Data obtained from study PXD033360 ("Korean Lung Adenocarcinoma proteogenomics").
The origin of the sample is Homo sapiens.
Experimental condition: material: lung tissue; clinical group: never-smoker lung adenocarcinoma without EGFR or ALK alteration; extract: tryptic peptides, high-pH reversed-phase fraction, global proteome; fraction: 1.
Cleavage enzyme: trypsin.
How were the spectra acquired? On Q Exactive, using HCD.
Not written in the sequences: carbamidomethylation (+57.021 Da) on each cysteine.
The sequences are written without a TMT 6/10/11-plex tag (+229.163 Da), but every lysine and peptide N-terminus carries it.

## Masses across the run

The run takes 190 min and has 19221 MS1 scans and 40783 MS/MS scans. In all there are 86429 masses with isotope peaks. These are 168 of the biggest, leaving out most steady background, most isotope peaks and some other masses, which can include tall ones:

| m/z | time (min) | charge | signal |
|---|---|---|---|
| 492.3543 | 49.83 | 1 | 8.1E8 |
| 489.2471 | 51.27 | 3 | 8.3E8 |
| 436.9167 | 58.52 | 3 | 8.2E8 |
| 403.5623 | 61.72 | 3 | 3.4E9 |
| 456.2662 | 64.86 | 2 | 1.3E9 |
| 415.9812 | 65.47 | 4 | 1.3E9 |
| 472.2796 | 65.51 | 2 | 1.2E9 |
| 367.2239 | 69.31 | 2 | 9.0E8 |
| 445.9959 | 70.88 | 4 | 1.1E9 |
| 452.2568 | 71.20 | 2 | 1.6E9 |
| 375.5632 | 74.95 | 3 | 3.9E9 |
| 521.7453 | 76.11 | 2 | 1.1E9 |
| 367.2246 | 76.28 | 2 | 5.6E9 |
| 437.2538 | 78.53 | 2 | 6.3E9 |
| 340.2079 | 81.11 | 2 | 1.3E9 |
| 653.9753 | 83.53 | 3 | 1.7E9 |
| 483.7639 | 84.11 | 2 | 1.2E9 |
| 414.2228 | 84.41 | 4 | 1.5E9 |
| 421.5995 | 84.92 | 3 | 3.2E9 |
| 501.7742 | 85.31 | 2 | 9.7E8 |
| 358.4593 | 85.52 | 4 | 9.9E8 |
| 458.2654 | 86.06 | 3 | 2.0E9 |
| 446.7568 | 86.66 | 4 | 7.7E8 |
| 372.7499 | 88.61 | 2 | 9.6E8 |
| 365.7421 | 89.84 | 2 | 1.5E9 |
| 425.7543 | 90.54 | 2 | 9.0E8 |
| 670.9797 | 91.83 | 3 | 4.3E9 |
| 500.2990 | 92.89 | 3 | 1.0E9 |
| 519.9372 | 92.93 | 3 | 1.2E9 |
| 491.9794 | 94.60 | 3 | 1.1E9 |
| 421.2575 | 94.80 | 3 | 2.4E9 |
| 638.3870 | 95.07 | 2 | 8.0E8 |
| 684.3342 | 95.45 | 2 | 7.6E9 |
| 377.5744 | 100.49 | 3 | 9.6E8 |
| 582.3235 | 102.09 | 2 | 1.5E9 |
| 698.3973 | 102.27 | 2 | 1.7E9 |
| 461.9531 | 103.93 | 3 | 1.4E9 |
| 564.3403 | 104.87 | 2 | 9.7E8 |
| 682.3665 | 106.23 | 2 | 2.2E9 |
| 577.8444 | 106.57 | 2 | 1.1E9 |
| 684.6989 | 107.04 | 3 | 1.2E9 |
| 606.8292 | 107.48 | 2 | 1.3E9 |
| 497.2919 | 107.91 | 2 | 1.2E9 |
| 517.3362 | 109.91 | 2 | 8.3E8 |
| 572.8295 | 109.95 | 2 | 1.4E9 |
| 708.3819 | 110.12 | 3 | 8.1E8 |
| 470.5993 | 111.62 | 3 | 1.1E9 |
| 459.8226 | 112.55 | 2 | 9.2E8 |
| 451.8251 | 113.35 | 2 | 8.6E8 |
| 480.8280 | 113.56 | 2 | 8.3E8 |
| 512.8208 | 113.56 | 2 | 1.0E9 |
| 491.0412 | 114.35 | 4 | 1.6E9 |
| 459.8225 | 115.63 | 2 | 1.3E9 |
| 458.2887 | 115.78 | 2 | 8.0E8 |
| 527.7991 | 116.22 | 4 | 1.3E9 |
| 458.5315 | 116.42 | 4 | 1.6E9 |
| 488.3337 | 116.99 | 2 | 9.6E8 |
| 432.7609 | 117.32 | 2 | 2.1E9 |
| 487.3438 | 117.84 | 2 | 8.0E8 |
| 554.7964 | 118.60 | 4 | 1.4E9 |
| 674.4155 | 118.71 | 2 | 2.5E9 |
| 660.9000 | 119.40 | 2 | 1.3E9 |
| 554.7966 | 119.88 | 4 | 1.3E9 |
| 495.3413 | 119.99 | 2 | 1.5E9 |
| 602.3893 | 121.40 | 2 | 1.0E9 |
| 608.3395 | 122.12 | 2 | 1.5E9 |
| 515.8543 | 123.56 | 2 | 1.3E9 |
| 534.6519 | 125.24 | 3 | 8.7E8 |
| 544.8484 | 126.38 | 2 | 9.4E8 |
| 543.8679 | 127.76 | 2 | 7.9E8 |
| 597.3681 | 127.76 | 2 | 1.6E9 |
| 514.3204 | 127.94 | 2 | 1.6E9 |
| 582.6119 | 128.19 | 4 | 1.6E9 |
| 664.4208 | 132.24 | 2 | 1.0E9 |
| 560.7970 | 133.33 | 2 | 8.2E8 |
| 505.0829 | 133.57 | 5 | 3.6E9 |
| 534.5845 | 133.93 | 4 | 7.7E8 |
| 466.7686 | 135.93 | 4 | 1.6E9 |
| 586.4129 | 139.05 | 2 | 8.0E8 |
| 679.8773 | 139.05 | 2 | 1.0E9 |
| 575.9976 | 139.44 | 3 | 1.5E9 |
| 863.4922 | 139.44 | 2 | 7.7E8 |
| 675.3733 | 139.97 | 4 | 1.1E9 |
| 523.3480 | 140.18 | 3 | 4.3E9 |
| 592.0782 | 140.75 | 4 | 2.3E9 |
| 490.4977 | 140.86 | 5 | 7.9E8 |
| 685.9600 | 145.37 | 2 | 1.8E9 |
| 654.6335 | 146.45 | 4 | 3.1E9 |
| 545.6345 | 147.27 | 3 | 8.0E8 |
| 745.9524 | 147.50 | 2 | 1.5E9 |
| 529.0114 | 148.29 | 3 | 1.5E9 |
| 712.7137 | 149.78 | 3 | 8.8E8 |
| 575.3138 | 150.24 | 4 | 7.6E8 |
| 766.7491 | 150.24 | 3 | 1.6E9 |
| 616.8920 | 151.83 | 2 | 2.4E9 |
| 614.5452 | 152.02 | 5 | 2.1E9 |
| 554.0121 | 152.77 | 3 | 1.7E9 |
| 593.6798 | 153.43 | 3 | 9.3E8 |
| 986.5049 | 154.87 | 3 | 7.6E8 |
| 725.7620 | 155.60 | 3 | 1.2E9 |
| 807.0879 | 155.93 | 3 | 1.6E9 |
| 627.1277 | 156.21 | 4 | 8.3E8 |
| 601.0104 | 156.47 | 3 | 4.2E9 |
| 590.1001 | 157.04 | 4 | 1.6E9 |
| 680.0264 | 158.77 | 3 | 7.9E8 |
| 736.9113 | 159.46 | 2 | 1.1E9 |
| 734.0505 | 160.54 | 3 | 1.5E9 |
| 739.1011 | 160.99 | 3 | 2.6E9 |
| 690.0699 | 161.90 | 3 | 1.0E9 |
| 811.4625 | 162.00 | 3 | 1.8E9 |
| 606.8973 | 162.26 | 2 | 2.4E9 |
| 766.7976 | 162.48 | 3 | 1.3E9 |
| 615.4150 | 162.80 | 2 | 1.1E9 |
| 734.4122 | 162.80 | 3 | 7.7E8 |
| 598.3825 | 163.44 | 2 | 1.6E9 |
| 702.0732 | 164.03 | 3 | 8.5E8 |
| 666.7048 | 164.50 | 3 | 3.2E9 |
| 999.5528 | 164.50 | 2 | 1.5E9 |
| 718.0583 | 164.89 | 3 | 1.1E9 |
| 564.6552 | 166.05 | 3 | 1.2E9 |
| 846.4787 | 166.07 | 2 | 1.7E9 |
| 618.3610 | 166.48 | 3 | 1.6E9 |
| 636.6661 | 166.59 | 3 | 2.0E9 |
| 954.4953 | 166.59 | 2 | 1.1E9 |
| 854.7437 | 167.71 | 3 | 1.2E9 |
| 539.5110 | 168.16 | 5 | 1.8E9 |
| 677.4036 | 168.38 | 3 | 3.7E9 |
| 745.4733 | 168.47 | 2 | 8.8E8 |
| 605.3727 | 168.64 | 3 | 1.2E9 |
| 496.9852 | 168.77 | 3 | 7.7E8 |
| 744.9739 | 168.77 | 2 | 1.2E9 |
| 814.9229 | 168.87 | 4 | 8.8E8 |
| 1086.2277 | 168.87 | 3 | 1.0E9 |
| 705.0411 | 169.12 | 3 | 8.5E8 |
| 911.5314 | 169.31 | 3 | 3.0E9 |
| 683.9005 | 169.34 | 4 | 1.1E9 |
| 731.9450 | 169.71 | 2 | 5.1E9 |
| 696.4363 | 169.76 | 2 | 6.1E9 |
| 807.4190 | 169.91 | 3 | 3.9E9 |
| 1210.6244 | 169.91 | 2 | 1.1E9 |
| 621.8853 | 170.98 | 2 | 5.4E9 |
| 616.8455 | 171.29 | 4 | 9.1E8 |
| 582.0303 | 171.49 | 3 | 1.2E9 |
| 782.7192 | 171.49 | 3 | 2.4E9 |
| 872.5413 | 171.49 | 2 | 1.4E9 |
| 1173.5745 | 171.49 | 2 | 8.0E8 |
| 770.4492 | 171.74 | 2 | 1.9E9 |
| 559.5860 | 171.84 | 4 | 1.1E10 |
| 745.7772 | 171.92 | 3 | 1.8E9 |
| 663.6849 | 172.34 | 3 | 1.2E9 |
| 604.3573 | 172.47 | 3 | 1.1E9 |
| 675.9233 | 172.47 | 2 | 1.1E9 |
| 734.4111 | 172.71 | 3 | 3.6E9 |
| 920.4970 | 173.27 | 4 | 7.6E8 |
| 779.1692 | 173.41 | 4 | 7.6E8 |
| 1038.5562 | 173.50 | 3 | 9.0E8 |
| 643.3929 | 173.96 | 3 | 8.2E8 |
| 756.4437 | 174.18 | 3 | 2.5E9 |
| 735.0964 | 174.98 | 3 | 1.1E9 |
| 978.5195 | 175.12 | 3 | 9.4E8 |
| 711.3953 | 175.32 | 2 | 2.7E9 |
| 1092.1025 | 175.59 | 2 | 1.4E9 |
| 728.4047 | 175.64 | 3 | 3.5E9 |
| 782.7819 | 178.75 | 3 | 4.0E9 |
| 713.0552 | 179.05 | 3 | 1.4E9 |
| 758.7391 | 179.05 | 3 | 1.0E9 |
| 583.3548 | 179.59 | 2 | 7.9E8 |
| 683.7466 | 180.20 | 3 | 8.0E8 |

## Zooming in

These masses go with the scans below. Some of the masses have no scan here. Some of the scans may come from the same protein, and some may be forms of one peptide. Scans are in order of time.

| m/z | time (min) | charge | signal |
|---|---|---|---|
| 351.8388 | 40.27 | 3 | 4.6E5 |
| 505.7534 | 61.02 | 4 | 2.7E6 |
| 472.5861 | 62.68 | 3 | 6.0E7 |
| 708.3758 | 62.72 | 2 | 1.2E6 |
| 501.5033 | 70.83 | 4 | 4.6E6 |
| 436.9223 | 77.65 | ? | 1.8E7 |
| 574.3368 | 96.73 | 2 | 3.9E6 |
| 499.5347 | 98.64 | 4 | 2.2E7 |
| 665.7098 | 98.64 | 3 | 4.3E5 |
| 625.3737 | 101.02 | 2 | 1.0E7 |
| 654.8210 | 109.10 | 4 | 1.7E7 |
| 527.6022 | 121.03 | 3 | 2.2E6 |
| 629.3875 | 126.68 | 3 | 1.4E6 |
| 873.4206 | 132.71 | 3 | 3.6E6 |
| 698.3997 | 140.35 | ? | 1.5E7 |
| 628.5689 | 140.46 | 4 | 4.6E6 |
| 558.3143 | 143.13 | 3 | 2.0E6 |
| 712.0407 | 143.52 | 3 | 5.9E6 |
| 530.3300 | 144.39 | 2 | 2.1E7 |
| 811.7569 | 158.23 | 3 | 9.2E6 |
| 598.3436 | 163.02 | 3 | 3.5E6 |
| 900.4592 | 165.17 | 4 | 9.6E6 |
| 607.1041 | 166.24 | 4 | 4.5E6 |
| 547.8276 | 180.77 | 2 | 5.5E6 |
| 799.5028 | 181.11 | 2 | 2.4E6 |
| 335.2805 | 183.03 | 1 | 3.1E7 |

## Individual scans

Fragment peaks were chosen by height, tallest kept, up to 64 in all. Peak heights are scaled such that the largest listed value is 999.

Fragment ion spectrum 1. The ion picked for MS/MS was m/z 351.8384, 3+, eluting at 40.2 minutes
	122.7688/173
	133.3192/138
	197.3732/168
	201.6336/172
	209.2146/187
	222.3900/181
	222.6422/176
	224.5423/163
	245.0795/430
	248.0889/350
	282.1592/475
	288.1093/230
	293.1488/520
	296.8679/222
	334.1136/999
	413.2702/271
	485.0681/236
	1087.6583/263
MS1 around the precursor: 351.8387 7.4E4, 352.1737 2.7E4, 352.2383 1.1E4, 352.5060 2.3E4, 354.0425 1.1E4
Possible sequences: none found

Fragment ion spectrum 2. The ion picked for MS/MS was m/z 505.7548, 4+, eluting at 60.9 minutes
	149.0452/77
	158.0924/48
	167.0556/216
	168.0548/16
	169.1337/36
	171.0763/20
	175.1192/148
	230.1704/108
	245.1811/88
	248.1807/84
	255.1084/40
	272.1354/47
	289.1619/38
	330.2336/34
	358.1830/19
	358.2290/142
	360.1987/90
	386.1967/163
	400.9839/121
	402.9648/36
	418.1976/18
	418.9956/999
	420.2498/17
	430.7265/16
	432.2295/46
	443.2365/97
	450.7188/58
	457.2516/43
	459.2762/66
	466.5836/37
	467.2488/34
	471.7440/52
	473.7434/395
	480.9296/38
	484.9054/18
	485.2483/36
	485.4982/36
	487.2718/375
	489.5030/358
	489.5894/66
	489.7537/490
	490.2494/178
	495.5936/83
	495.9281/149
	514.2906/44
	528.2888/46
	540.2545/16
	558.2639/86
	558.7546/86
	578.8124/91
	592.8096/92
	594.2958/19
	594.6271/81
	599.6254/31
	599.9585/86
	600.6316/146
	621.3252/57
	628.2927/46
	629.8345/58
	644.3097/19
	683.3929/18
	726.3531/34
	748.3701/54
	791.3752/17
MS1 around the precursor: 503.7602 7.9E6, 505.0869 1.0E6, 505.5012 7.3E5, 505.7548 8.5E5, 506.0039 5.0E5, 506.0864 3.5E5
Possible sequences:
* QEPVRSEEGRDM[Oxidation]ANR isolated at M+1 - 0.99
Protein: Rho-related GTP-binding protein RhoC (RHOC, P08134)
Peak annotations:
158.0924	y1-NH3
175.1192	y1
230.1704	tag ion
272.1354	y2-NH3
289.1619	y2
330.2336	a1
358.2290	b1
360.1987	y3
386.1967	y7-CH4SO^2+
418.1976	y7^2+
420.2498	b5^2+
443.2365	y4-CH4SO
459.2762	a2
466.5836	b10^3+
487.2718	b2
489.5030	p-CH4SO^4+
489.7537	p-CH4SO^4+ 13C
528.2888	b7^2+
558.2639	y5-CH4SO
592.8096	b8^2+
621.3252	b9^2+
683.3929	b4
748.3701	b11-NH3^2+

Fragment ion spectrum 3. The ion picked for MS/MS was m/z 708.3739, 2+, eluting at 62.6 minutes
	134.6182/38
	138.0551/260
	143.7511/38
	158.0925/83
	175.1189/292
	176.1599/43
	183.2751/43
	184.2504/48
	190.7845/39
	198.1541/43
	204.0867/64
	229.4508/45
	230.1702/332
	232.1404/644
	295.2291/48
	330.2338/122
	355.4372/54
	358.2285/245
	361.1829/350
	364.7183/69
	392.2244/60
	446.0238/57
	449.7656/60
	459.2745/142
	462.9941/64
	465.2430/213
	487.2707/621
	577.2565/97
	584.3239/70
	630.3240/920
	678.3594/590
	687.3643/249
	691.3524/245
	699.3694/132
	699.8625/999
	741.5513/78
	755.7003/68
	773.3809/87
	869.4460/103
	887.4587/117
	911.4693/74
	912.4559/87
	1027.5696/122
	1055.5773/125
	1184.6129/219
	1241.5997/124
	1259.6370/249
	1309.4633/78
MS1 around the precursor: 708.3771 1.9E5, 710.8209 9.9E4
Possible sequences:
* QEPVRSEEGR - 0.99
Protein: Rho-related GTP-binding protein RhoC (RHOC, P08134)
Peak annotations:
158.0925	y1-NH3
175.1189	y1
230.1702	tag ion
232.1404	y2
330.2338	a1
358.2285	b1
361.1829	y3
459.2745	a2
465.2430	y8^2+
487.2707	b2
577.2565	y5
584.3239	b3
699.3694	p-H2O^2+
699.8625	p-NH3^2+
911.4693	y8-H2O
912.4559	y8-NH3
1027.5696	a7
1055.5773	b7
1184.6129	b8

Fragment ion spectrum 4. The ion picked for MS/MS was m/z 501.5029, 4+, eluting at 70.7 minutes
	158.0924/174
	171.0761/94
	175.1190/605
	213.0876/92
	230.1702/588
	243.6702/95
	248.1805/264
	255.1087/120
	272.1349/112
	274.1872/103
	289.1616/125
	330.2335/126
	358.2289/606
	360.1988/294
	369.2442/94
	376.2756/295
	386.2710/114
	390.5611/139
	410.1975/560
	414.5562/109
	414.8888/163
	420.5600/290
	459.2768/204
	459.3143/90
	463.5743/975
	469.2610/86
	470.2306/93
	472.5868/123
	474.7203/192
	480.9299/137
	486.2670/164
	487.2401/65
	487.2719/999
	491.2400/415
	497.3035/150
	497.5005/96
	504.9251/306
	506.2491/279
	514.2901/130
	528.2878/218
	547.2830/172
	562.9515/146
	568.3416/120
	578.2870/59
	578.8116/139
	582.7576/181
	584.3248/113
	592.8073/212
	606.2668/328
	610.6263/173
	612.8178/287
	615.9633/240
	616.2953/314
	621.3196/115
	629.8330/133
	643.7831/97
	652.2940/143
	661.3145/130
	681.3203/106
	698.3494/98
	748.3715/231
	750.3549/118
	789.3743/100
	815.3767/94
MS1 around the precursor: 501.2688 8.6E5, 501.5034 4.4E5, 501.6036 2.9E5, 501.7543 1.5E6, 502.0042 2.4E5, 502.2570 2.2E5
Relative to scan 3, the neutral mass is about 587.25 Da heavier. Shared peaks include scan 3's b1, b2, b3 and y1.
Possible sequences:
* QEPVRSEEGRDMANR - 0.99
Protein: Rho-related GTP-binding protein RhoC (RHOC, P08134)
Peak annotations:
158.0924	y1-NH3
175.1190	y1
230.1702	tag ion
272.1349	y2-NH3
289.1616	y2
330.2335	a1
358.2289	b1
360.1988	y3
410.1975	y7^2+
459.2768	a2
469.2610	b2-H2O
474.7203	y8^2+
487.2719	b2
491.2400	y4
504.9251	b11^3+
506.2491	y13^3+
528.2878	b7^2+
582.7576	y10^2+
584.3248	b3
592.8073	b8^2+
606.2668	y5
621.3196	b9^2+
652.2940	y11-NH3^2+
698.3494	int PVRSEE
748.3715	b11-NH3^2+
750.3549	y13-NH3^2+

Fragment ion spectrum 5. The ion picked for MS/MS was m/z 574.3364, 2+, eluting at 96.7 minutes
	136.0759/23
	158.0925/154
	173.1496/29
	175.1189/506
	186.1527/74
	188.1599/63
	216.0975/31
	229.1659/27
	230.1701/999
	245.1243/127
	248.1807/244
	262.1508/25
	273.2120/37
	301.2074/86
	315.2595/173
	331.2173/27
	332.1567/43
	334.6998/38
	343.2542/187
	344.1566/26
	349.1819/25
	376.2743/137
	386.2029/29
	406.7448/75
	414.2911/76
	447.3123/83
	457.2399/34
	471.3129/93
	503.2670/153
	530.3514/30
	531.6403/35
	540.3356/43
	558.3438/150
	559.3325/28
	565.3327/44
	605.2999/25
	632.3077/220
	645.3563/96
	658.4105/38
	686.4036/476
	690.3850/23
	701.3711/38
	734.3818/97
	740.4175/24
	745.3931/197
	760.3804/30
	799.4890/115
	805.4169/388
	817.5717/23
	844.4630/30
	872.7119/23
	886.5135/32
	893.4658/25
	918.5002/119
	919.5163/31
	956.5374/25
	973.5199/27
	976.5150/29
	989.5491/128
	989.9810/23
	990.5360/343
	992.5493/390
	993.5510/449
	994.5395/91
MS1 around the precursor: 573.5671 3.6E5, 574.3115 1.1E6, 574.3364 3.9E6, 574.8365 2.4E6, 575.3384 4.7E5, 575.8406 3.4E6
Possible sequences:
* IAGSQLSSR - 0.99
Protein: Integrin alpha-X (ITGAX, P20702)
Peak annotations:
158.0925	y1-NH3
175.1189	y1
216.0975	int AGS
230.1701	tag ion
245.1243	y2-NH3
262.1508	y2
315.2595	a1
332.1567	y3-NH3
343.2542	b1
344.1566	int AGSQ
349.1819	y3
386.2029	int GSQL
414.2911	b2
471.3129	b3
530.3514	a4
540.3356	b4-H2O
558.3438	b4
565.3327	p-H2O^2+
658.4105	a5
686.4036	b5
734.3818	y7
799.4890	b6
805.4169	y8
886.5135	b7

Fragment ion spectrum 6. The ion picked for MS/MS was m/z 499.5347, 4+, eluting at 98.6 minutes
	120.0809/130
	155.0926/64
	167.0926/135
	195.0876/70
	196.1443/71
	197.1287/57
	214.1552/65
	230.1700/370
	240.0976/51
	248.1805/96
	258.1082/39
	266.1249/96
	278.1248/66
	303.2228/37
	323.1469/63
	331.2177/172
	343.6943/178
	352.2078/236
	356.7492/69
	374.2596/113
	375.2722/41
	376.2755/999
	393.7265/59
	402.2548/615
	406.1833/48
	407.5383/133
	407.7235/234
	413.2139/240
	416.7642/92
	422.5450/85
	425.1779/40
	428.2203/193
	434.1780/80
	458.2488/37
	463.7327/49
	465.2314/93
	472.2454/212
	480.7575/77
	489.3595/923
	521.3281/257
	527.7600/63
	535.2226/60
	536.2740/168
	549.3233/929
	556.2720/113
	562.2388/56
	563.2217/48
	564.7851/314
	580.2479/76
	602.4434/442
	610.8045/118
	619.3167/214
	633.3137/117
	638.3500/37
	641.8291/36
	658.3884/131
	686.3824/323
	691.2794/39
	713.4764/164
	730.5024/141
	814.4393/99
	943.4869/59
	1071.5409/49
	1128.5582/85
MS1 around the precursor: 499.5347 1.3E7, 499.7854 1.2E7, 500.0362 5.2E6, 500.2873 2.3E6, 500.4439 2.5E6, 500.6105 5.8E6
Possible sequences:
* TAFHQEQGHQLLK - 0.99
Protein: Thiopurine S-methyltransferase (TPMT, P51580)
Peak annotations:
120.0809	immonium F
167.0926	int GH-CO
195.0876	int GH
230.1700	tag ion
240.0976	int QE-H2O
258.1082	int QE
266.1249	int HQ
303.2228	a1
323.1469	int QGH
331.2177	b1
343.6943	b4^2+
374.2596	a2
376.2755	y1
402.2548	b2
407.7235	b5^2+
422.5450	b9^3+
463.7327	b6-NH3^2+
465.2314	b10^3+
472.2454	b6^2+
489.3595	y2
521.3281	a3
527.7600	b7-NH3^2+
536.2740	b7^2+
549.3233	b3
556.2720	b8-NH3^2+
564.7851	b8^2+
602.4434	y3
633.3137	b9^2+
658.3884	a4
686.3824	b4
713.4764	y4-NH3
730.5024	y4
814.4393	b5
943.4869	b6
1071.5409	b7
1128.5582	b8

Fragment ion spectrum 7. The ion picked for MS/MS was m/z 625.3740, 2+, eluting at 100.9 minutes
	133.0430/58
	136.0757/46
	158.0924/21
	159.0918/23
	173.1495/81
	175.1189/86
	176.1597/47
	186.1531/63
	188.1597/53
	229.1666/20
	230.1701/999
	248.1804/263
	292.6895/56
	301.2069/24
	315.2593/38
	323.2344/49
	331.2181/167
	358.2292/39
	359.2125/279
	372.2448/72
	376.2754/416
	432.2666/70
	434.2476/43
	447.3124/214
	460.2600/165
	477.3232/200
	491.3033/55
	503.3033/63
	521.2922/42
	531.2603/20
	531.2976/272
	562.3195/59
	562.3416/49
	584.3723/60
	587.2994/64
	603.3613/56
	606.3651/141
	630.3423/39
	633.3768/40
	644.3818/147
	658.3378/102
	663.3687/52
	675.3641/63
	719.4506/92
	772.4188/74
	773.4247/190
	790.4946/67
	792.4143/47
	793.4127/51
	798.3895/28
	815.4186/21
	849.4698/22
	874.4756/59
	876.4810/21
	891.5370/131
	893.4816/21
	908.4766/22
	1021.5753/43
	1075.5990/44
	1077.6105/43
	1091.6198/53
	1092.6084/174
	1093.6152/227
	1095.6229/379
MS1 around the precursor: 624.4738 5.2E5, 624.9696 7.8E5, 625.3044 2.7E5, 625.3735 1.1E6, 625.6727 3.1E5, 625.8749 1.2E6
Possible sequences:
* ETAIETK - 0.99
Protein: Beta/gamma crystallin domain-containing protein 1 (CRYBG1, Q9Y4K1)
Peak annotations:
230.1701	tag ion
331.2181	a1
359.2125	b1
376.2754	y1
432.2666	a2
460.2600	b2
477.3232	y2
503.3033	a3
531.2976	b3
606.3651	y3
644.3818	b4
719.4506	y4
773.4247	b5
790.4946	y5
874.4756	b6
891.5370	y6

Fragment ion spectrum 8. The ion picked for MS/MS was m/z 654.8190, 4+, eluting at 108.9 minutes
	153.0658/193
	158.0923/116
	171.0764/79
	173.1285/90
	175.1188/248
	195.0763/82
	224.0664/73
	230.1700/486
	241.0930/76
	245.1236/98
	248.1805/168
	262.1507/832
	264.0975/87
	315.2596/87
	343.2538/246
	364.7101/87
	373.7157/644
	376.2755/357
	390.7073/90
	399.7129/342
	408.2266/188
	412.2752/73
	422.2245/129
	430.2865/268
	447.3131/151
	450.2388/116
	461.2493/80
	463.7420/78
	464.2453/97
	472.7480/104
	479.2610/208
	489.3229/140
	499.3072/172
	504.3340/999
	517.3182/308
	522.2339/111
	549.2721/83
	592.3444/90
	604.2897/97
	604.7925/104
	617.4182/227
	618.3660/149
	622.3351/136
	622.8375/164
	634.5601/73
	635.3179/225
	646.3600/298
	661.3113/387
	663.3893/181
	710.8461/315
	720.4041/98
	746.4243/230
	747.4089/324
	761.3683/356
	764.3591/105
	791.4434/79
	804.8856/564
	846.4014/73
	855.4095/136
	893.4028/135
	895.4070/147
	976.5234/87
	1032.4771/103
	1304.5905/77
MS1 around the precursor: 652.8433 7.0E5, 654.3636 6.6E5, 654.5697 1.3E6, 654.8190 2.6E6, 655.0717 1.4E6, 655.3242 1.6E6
Possible sequences:
* LSSEM[Oxidation]NTSTVNSAREELMESR - 0.99
Protein: Lamin-B1 (LMNB1, P20700)
Peak annotations:
158.0923	y1-NH3
175.1188	y1
230.1700	tag ion
245.1236	y2-NH3
262.1507	y2
315.2596	a1
343.2538	b1
412.2752	b2-H2O
430.2865	b2
489.3229	a3
499.3072	b3-H2O
517.3182	b3
522.2339	y4
604.2897	y10^2+
604.7925	y10^2+ 13C
618.3660	a4
635.3179	y5
646.3600	b4
661.3113	y11^2+
710.8461	y12^2+
761.3683	y13^2+
764.3591	y6
804.8856	y14^2+
846.4014	y15-H2O^2+
855.4095	y15^2+
893.4028	y7
1032.4771	y8-NH3
1304.5905	y11-NH3

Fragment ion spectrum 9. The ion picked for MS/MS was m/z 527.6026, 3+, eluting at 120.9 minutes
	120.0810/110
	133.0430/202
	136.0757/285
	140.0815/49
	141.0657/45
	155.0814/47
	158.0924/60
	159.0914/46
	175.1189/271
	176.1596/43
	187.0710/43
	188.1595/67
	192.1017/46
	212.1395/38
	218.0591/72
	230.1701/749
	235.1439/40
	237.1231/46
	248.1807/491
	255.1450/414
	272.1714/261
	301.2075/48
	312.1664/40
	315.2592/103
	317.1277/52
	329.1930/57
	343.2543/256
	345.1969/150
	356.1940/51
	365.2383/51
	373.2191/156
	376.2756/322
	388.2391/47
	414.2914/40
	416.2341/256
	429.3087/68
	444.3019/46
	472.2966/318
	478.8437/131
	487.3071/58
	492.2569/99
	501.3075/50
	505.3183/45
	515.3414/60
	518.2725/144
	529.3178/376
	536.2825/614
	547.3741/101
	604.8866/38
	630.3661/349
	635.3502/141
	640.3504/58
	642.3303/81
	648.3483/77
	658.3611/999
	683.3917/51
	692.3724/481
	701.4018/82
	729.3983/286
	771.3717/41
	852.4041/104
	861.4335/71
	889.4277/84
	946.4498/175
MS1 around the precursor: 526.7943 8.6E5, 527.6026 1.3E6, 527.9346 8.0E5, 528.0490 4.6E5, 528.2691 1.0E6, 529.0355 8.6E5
Possible sequences:
* LEGEACGVYTPR - 0.99
Protein: Insulin-like growth factor-binding protein 2 (IGFBP2, P18065)
Peak annotations:
133.0430	immonium C(cam)
136.0757	immonium Y
158.0924	y1-NH3
175.1189	y1
187.0710	int EG
218.0591	int CG
230.1701	tag ion
255.1450	y2-NH3
272.1714	y2
315.2592	a1
317.1277	int CGV
343.2543	b1
356.1940	y3-NH3
373.2191	y3
444.3019	a2
472.2966	b2
518.2725	y4-H2O
529.3178	b3
536.2825	y4
630.3661	a4
635.3502	y5
640.3504	b4-H2O
658.3611	b4
692.3724	y6
701.4018	a5
729.3983	b5
852.4041	y7
861.4335	a6
889.4277	b6
946.4498	b7

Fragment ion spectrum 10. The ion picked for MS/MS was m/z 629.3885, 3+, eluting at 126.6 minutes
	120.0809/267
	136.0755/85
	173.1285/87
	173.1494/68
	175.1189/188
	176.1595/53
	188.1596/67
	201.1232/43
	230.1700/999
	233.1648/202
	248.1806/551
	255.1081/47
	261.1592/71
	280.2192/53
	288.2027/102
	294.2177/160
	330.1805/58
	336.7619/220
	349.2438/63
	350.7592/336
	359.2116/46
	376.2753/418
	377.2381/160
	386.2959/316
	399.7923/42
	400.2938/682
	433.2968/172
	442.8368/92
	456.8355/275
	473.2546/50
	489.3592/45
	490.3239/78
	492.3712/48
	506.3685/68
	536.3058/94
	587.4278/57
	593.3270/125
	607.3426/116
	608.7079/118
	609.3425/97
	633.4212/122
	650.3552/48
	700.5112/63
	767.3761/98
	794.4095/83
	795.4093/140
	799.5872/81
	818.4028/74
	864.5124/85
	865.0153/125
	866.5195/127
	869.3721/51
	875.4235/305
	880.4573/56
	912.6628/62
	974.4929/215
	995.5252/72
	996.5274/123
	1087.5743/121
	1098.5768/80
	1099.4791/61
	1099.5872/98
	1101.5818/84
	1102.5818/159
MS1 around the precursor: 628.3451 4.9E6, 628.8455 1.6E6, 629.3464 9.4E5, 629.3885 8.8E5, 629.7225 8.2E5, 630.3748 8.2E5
Possible sequences:
* KLVIVGD[Dehydrated]GACGK - 0.85
Protein: Rho-related GTP-binding protein RhoC (RHOC, P08134) (or a close relative)
Peak annotations:
230.1700	tag ion
294.2177	b1^2+
350.7592	b2^2+
376.2753	y1
400.2938	b3^2+
433.2968	y2
456.8355	b4^2+
506.3685	b5^2+
587.4278	b1
593.3270	y3
700.5112	b2
799.5872	b3
818.4028	y6
875.4235	y7
912.6628	b4
974.4929	y8
1087.5743	y9

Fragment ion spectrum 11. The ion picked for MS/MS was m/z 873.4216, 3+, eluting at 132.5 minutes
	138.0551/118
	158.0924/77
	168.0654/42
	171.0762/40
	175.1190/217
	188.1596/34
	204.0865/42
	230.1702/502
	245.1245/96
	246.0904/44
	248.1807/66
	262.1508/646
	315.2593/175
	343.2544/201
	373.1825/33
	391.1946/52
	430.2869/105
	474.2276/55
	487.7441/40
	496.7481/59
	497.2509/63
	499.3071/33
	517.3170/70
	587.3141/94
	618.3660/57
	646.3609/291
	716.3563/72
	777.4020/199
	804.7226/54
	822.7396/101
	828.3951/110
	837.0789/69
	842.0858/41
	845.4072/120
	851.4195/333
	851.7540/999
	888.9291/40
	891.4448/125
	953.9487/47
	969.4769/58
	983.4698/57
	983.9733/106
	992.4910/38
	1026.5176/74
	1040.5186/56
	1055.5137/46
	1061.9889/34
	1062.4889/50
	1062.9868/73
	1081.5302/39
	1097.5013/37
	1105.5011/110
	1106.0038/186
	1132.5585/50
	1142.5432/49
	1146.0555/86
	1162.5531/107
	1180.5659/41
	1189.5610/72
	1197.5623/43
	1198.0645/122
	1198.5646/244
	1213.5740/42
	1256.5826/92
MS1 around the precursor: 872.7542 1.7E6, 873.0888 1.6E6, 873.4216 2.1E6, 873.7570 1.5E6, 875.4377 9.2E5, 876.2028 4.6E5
Possible sequences:
* LSSEMNTSTVNSAREELM[Oxidation]ESR isolated at M+2 - 0.99
Protein: Lamin-B1 (LMNB1, P20700)
Peak annotations:
158.0924	y1-NH3
175.1190	y1
230.1702	tag ion
245.1245	y2-NH3
262.1508	y2
315.2593	a1
343.2544	b1
373.1825	y3-H2O
391.1946	y3
430.2869	b2
474.2276	y4-CH4SO
499.3071	b3-H2O
517.3170	b3
587.3141	y5-CH4SO
618.3660	a4
646.3609	b4
716.3563	y6-CH4SO
777.4020	b5
851.4195	p-CH4SO^3+
851.7540	p-CH4SO^3+ 13C
891.4448	b6
983.4698	b16^2+
983.9733	b16^2+ 13C
992.4910	b7
1062.4889	b8-NH3
1162.5531	b9-H2O
1180.5659	b9

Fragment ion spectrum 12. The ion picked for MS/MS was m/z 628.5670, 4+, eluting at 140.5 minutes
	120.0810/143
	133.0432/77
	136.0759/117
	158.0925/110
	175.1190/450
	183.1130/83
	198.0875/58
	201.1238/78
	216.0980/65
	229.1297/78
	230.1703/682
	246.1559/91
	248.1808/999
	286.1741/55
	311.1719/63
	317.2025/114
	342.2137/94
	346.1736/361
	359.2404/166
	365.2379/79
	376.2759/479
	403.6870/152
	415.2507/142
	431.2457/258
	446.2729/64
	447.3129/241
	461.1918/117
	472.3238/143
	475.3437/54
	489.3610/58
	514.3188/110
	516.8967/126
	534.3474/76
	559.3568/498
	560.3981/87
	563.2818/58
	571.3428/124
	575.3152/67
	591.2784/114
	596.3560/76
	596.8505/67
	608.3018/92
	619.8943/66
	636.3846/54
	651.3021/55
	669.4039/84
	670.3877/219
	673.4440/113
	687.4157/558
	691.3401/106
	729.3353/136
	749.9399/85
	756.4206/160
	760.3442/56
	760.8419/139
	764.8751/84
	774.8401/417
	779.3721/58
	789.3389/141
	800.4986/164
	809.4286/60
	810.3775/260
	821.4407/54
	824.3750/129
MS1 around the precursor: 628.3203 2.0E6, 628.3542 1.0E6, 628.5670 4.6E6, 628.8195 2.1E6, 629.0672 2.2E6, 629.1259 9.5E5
Possible sequences:
* SNCM[Oxidation]DCLDRTNVIQSLLAR - 0.90
Protein: Phosphatidylinositol-3-phosphatase SAC1 (SACM1L, Q9NTJ5)
Peak annotations:
133.0432	immonium C(cam)
158.0925	y1-NH3
175.1190	y1
229.1297	y2-NH3
230.1703	tag ion
246.1559	y2
317.2025	b1
342.2137	y3-NH3
359.2404	y3
431.2457	b2
472.3238	y4
559.3568	y5
563.2818	a3
591.2784	b3
669.4039	y6-H2O
670.3877	y6-NH3
687.4157	y6
749.9399	y13^2+
789.3389	b5-CH4SO
800.4986	y7
821.4407	y14-NH3^2+

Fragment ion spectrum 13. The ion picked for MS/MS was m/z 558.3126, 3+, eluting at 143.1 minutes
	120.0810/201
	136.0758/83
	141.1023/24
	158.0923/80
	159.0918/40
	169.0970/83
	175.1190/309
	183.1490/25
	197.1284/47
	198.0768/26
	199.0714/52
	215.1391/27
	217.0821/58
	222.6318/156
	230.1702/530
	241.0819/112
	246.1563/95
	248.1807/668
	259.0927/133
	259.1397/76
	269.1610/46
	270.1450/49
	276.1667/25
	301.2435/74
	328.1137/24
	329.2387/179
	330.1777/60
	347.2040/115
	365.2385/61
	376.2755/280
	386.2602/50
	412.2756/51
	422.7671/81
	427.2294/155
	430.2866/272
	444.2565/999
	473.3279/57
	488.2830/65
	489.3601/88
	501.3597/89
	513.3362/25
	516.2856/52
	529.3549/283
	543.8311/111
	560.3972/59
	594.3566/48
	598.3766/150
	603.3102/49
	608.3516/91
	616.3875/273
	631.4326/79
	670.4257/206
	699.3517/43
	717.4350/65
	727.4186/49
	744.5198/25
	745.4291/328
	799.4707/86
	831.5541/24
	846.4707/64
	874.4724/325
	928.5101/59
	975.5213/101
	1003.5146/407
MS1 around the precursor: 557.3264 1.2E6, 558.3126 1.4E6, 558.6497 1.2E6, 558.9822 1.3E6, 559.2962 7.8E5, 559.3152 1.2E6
Possible sequences:
* VTVSEEEILPATR - 0.99
Protein: Beta/gamma crystallin domain-containing protein 1 (CRYBG1, Q9Y4K1)
Peak annotations:
141.1023	int PA-CO
158.0923	y1-NH3
169.0970	int PA
175.1190	y1
199.0714	int SE-H2O
217.0821	int SE
222.6318	y4^2+
230.1702	tag ion
241.0819	int EE-H2O
259.0927	int EE
259.1397	y2-NH3
270.1450	int PAT
276.1667	y2
301.2435	a1
329.2387	b1
330.1777	y3-NH3
347.2040	y3
412.2756	b2-H2O
427.2294	y4-NH3
430.2866	b2
444.2565	y4
501.3597	a3
529.3549	b3
598.3766	b4-H2O
616.3875	b4
670.4257	y6
717.4350	a5
727.4186	b5-H2O
745.4291	b5
799.4707	y7
874.4724	b6
928.5101	y8
975.5213	a7
1003.5146	b7

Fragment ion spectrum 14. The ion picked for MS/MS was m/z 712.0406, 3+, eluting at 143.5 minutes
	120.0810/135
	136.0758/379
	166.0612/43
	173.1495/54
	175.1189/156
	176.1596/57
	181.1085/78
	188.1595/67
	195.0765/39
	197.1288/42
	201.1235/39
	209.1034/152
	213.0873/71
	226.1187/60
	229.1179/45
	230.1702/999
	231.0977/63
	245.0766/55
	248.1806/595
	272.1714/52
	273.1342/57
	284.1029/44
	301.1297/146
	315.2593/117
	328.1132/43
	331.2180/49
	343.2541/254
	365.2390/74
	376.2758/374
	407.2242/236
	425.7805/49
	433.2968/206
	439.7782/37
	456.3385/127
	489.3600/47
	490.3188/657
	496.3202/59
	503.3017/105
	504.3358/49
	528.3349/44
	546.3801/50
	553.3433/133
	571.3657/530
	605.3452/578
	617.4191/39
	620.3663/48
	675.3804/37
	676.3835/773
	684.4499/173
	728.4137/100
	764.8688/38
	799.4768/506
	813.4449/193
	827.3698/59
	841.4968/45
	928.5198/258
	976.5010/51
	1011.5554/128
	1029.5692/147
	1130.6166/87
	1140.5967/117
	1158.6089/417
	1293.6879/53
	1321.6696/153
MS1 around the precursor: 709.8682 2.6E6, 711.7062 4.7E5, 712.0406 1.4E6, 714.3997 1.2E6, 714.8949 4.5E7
Possible sequences:
* LLDIDETEYHADGGK - 0.99
Protein: Receptor tyrosine-protein kinase erbB-2 (ERBB2, P04626)
Peak annotations:
136.0758	immonium Y
181.1085	int HA-CO
201.1235	int LD-CO
209.1034	int HA
213.0873	int ET-H2O
229.1179	int LD
230.1702	tag ion
231.0977	int ET
245.0766	int DE
273.1342	int YH-CO
301.1297	int YH
315.2593	a1
343.2541	b1
376.2758	y1
407.2242	y6^2+
433.2968	y2
456.3385	b2
490.3188	y3
571.3657	b3
605.3452	y4
676.3835	y5
684.4499	b4
799.4768	b5
813.4449	y6
928.5198	b6
976.5010	y7
1011.5554	b7-H2O
1029.5692	b7
1130.6166	a8
1140.5967	b8-H2O
1158.6089	b8
1321.6696	b9

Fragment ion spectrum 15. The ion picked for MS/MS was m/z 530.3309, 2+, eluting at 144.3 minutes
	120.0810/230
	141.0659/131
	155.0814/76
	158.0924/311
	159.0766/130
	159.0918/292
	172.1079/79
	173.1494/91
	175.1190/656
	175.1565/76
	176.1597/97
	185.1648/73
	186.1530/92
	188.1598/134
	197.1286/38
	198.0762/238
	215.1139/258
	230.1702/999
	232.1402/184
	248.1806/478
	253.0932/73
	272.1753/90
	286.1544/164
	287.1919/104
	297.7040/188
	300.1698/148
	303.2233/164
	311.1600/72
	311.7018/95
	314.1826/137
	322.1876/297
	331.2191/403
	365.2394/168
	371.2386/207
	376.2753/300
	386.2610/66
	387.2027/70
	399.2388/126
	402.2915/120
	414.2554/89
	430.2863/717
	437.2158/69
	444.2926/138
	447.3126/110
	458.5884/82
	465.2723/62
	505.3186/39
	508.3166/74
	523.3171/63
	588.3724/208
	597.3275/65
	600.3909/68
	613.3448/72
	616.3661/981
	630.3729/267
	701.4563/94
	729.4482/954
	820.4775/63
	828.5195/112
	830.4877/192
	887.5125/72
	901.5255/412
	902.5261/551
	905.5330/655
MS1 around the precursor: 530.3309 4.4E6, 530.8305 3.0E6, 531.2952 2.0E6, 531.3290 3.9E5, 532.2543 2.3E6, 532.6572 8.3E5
Possible sequences:
* TVWLVGR - 0.99
Protein: NADPH:adrenodoxin oxidoreductase, mitochondrial (FDXR, P22570)
Peak annotations:
158.0924	y1-NH3
159.0918	immonium W
175.1190	y1
215.1139	y2-NH3
230.1702	tag ion
232.1402	y2
272.1753	int WL-CO
286.1544	int VW
300.1698	int WL
303.2233	a1
314.1826	y3-NH3
331.2191	b1
399.2388	int VWL
402.2915	a2
430.2863	b2
444.2926	y4
588.3724	a3
613.3448	y5-NH3
616.3661	b3
630.3729	y5
701.4563	a4
729.4482	b4
828.5195	b5

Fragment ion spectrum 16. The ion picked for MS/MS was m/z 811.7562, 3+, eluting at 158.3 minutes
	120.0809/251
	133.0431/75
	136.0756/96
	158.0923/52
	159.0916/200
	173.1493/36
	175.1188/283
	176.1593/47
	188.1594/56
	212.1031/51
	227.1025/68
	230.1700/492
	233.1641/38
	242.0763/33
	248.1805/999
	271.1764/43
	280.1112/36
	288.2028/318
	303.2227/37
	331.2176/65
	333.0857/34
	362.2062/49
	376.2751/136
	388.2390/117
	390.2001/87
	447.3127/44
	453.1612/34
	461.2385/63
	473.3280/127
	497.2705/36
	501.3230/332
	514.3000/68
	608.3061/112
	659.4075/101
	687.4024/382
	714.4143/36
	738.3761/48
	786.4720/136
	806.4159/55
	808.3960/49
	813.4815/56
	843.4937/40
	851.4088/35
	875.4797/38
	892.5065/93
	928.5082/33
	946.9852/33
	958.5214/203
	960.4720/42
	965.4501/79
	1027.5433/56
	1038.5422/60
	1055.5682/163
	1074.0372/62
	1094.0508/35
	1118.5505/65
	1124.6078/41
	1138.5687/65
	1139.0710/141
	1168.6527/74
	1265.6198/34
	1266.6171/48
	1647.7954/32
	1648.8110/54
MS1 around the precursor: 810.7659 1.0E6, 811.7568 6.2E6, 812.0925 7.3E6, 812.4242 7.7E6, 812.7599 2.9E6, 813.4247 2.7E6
Possible sequences:
* CAFWGNVEVGRDVTVPELR - 0.99
Protein: NADPH:adrenodoxin oxidoreductase, mitochondrial (FDXR, P22570)
Peak annotations:
120.0809	immonium F
133.0431	immonium C(cam)
158.0923	y1-NH3
159.0916	immonium W
175.1188	y1
230.1700	tag ion
271.1764	y2-NH3
288.2028	y2
362.2062	a1
390.2001	b1
461.2385	b2
497.2705	y4-NH3
514.3000	y4
608.3061	b3
714.4143	y6
813.4815	y7
851.4088	b5
928.5082	y8
965.4501	b6
1124.6078	y10-NH3

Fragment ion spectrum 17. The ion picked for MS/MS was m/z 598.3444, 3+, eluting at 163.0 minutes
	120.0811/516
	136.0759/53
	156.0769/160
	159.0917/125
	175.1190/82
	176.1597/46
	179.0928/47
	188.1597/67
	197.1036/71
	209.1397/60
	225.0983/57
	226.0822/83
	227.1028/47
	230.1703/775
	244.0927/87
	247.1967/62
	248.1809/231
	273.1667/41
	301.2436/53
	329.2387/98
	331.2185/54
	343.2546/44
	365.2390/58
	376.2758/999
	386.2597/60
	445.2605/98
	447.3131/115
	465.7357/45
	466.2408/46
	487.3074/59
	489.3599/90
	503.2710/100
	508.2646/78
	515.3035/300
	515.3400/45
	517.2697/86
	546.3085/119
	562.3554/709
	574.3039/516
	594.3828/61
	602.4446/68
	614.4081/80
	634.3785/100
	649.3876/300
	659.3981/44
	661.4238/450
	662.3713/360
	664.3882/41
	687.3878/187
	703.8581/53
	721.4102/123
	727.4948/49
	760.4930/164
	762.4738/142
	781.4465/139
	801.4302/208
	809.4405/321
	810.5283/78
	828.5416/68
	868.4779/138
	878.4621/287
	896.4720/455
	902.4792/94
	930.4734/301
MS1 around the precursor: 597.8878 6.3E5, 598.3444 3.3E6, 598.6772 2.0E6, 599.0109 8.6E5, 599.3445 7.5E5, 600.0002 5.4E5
Possible sequences:
* VGEFFSHVVWK - 0.99
Protein: Phosphatidylinositol-3-phosphatase SAC1 (SACM1L, Q9NTJ5)
Peak annotations:
120.0811	immonium F
159.0917	immonium W
197.1036	int SH-CO
225.0983	int SH
230.1703	tag ion
273.1667	y2-NH3^2+
301.2436	a1
329.2387	b1
331.2185	y3^2+
376.2758	y1
386.2597	b2
487.3074	a3
508.2646	b7-H2O^2+
515.3035	b3
517.2697	b7^2+
562.3554	y2
634.3785	a4
661.4238	y3
662.3713	b4
760.4930	y4
781.4465	a5
809.4405	b5
868.4779	a6
878.4621	b6-H2O
896.4720	b6

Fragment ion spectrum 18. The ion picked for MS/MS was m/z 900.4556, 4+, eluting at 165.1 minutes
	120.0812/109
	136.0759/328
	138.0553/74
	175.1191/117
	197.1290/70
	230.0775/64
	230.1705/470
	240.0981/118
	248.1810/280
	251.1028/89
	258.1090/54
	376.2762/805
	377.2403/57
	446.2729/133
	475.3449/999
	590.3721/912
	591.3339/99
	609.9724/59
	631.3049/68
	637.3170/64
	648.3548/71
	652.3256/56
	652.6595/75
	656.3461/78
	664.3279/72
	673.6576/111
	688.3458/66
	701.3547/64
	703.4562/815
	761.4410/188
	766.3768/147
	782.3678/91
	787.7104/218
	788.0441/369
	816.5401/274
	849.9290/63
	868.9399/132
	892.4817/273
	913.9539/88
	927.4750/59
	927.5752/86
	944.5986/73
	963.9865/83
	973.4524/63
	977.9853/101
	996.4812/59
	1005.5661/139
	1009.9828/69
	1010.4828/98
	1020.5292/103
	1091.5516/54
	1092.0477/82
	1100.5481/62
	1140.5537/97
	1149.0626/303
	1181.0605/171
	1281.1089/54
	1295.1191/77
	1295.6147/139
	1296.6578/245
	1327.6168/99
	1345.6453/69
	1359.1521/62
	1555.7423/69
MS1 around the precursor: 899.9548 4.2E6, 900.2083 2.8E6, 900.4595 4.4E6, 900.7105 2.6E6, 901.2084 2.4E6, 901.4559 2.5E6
Possible sequences:
* EREM[Oxidation]AEIRDQMQQQLNDYEQLLDVK isolated at M+2 - 0.60
* EREM[Oxidation]AEIRDQMQQQLN[Deamidated]DYEQLLDVK isolated at M+1 - 0.15
Protein: Lamin-B1 (LMNB1, P20700), if the peptide is right
Peak annotations (first sequence):
136.0759	immonium Y
230.0775	int ND
230.1705	tag ion
240.0981	int EQ-H2O
258.1090	int EQ
376.2762	y1
475.3449	y2
590.3721	y3
673.6576	b14^3+
688.3458	b9^2+
703.4562	y4
787.7104	b17^3+
788.0441	b17^3+ 13C
816.5401	y5
927.4750	b6-CH4SO
927.5752	y6-NH3
944.5986	y6
1009.9828	b14^2+
1010.4828	b14^2+ 13C
1181.0605	b17^2+

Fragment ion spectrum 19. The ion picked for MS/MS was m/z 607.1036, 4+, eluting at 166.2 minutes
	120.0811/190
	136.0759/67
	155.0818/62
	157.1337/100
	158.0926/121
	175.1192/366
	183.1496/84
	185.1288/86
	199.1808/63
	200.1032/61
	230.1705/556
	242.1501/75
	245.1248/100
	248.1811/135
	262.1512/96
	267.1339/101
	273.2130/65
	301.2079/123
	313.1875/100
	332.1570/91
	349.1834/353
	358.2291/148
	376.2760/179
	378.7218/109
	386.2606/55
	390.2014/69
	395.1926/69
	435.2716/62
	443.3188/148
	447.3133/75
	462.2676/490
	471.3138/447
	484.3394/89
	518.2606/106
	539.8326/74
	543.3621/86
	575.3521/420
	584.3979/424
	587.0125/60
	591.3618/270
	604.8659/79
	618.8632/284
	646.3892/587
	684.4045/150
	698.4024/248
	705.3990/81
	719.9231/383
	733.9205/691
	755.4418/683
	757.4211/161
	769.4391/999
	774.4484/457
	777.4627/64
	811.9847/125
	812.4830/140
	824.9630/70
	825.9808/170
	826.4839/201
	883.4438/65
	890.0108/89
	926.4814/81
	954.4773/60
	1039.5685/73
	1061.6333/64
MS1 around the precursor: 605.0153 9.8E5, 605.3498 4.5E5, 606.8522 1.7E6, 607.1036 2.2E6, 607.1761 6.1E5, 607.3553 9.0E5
Possible sequences:
* AGLLPSGPRPGYAAIQALLSSR isolated at M+1 - 0.99
Protein: NADPH:adrenodoxin oxidoreductase, mitochondrial (FDXR, P22570)
Peak annotations:
136.0759	immonium Y
155.0818	int GP
157.1337	int AI-CO
158.0926	y1-NH3
175.1192	y1
185.1288	int AI
200.1032	int QA
230.1705	tag ion
242.1501	int IQ
245.1248	y2-NH3
262.1512	y2
273.2130	a1
301.2079	b1
313.1875	int AIQ
332.1570	y3-NH3
349.1834	y3
358.2291	b2
378.7218	y7-H2O^2+
443.3188	a3
462.2676	y4
471.3138	b3
539.8326	b9^2+
575.3521	y5
584.3979	b4
646.3892	y6
698.4024	b12^2+
733.9205	b13^2+
757.4211	y7-NH3
769.4391	b14^2+
774.4484	y7
825.9808	b15^2+
826.4839	b15^2+ 13C
890.0108	b16^2+
1061.6333	b9-NH3

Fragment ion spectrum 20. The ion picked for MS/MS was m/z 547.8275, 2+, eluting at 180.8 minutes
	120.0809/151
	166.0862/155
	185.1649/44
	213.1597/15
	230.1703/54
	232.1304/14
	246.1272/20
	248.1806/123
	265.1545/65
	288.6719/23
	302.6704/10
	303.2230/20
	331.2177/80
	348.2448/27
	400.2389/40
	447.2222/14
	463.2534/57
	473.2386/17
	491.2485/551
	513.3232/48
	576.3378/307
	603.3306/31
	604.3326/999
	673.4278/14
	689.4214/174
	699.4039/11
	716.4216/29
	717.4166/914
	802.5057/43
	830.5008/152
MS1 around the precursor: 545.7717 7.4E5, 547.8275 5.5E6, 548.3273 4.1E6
Possible sequences:
* TCLLIVF - 0.99
Protein: Rho-related GTP-binding protein RhoC (RHOC, P08134) (or a close relative)
Peak annotations:
120.0809	immonium F
166.0862	y1
185.1649	int IV-CO
213.1597	int IV
230.1703	tag ion
265.1545	y2
303.2230	a1
331.2177	b1
463.2534	a2
473.2386	b2-H2O
491.2485	b2
576.3378	a3
604.3326	b3
689.4214	a4
699.4039	b4-H2O
717.4166	b4
802.5057	a5
830.5008	b5

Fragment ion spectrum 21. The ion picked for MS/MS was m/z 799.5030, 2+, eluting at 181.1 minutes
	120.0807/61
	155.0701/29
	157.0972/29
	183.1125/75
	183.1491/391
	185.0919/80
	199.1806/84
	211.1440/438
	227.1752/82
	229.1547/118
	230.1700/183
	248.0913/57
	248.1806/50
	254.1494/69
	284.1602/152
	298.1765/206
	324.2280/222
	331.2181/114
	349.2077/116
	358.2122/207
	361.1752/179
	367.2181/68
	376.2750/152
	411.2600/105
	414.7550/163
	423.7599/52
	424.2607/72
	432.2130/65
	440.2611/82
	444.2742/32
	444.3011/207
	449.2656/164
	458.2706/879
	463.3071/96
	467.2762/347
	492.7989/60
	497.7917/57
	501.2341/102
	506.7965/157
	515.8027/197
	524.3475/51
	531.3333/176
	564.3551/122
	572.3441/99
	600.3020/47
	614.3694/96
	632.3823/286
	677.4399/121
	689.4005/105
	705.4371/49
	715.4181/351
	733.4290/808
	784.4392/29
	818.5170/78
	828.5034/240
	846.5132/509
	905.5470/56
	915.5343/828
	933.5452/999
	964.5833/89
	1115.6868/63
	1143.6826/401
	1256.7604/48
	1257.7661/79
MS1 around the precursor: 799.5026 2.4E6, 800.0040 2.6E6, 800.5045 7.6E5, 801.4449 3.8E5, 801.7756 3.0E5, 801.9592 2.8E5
Possible sequences:
* TISTTISPLLLIP - 0.99
Protein: Arachidonate 5-lipoxygenase-activating protein (ALOX5AP, P20292)
Peak annotations:
157.0972	int SP-CO
185.0919	int SP
199.1806	int LL-CO
211.1440	y2-H2O
227.1752	int LL
229.1547	y2
230.1700	tag ion
298.1765	int ISP
324.2280	y3-H2O
331.2181	b1
411.2600	int ISPL
444.3011	b2
531.3333	b3
614.3694	b4-H2O
632.3823	b4
705.4371	a5
715.4181	b5-H2O
733.4290	b5
818.5170	a6
828.5034	b6-H2O
846.5132	b6
905.5470	a7
915.5343	b7-H2O
933.5452	b7
1115.6868	a9
1143.6826	b9
1256.7604	b10

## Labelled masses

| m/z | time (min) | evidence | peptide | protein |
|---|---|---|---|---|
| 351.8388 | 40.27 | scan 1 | unknown | - |
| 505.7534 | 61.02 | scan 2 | QEPVRSEEGRDM[Oxidation]ANR isolated at M+1 | RHOC |
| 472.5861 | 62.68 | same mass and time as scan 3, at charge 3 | QEPVRSEEGR | RHOC |
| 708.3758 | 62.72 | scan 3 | QEPVRSEEGR | RHOC |
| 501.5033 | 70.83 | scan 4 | QEPVRSEEGRDMANR | RHOC |
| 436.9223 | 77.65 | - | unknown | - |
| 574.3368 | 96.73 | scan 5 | IAGSQLSSR | ITGAX |
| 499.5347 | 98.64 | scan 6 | TAFHQEQGHQLLK | TPMT |
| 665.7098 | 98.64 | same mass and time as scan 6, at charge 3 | TAFHQEQGHQLLK | TPMT |
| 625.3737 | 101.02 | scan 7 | ETAIETK | CRYBG1 |
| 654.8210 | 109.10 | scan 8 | LSSEM[Oxidation]NTSTVNSAREELMESR | LMNB1 |
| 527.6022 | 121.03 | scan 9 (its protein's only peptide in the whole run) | LEGEACGVYTPR | IGFBP2 (rests on one peptide) |
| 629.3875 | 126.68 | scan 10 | KLVIVGD[Dehydrated]GACGK | RHOC (or a close relative) |
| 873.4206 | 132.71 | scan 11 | LSSEMNTSTVNSAREELM[Oxidation]ESR isolated at M+2 | LMNB1 |
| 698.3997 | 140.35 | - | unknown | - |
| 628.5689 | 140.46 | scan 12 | SNCM[Oxidation]DCLDRTNVIQSLLAR | SACM1L |
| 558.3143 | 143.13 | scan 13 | VTVSEEEILPATR | CRYBG1 |
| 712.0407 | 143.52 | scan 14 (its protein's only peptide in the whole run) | LLDIDETEYHADGGK | ERBB2 (rests on one peptide) |
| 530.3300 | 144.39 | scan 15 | TVWLVGR | FDXR |
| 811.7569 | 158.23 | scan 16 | CAFWGNVEVGRDVTVPELR | FDXR |
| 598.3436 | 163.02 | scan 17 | VGEFFSHVVWK | SACM1L |
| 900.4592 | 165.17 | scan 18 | EREM[Oxidation]AEIRDQMQQQLNDYEQLLDVK isolated at M+2 (uncertain) | LMNB1, if the peptide is right |
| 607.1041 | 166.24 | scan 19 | AGLLPSGPRPGYAAIQALLSSR isolated at M+1 | FDXR |
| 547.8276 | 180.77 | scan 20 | TCLLIVF | RHOC (or a close relative) |
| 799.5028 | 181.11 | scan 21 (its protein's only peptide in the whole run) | TISTTISPLLLIP | ALOX5AP (rests on one peptide) |
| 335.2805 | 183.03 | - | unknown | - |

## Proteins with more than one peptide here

- Scans 2, 3, 4, 10 and 20: 4 peptides of Rho-related GTP-binding protein RhoC (RHOC, P08134). These scans cover residues 7-25 and 136-150 of its 193 residues. 2 of the peptides could also come from a close relative.
- Scans 7 and 13: 2 peptides of Beta/gamma crystallin domain-containing protein 1 (CRYBG1, Q9Y4K1). These scans cover residues 746-765 of its 2131 residues.
- Scans 12 and 17: 2 peptides of Phosphatidylinositol-3-phosphatase SAC1 (SACM1L, Q9NTJ5). These scans cover residues 81-91 and 387-405 of its 587 residues.
- Scans 15, 16 and 19: 3 peptides of NADPH:adrenodoxin oxidoreductase, mitochondrial (FDXR, P22570). These scans cover residues 105-123, 222-228 and 427-448 of its 491 residues.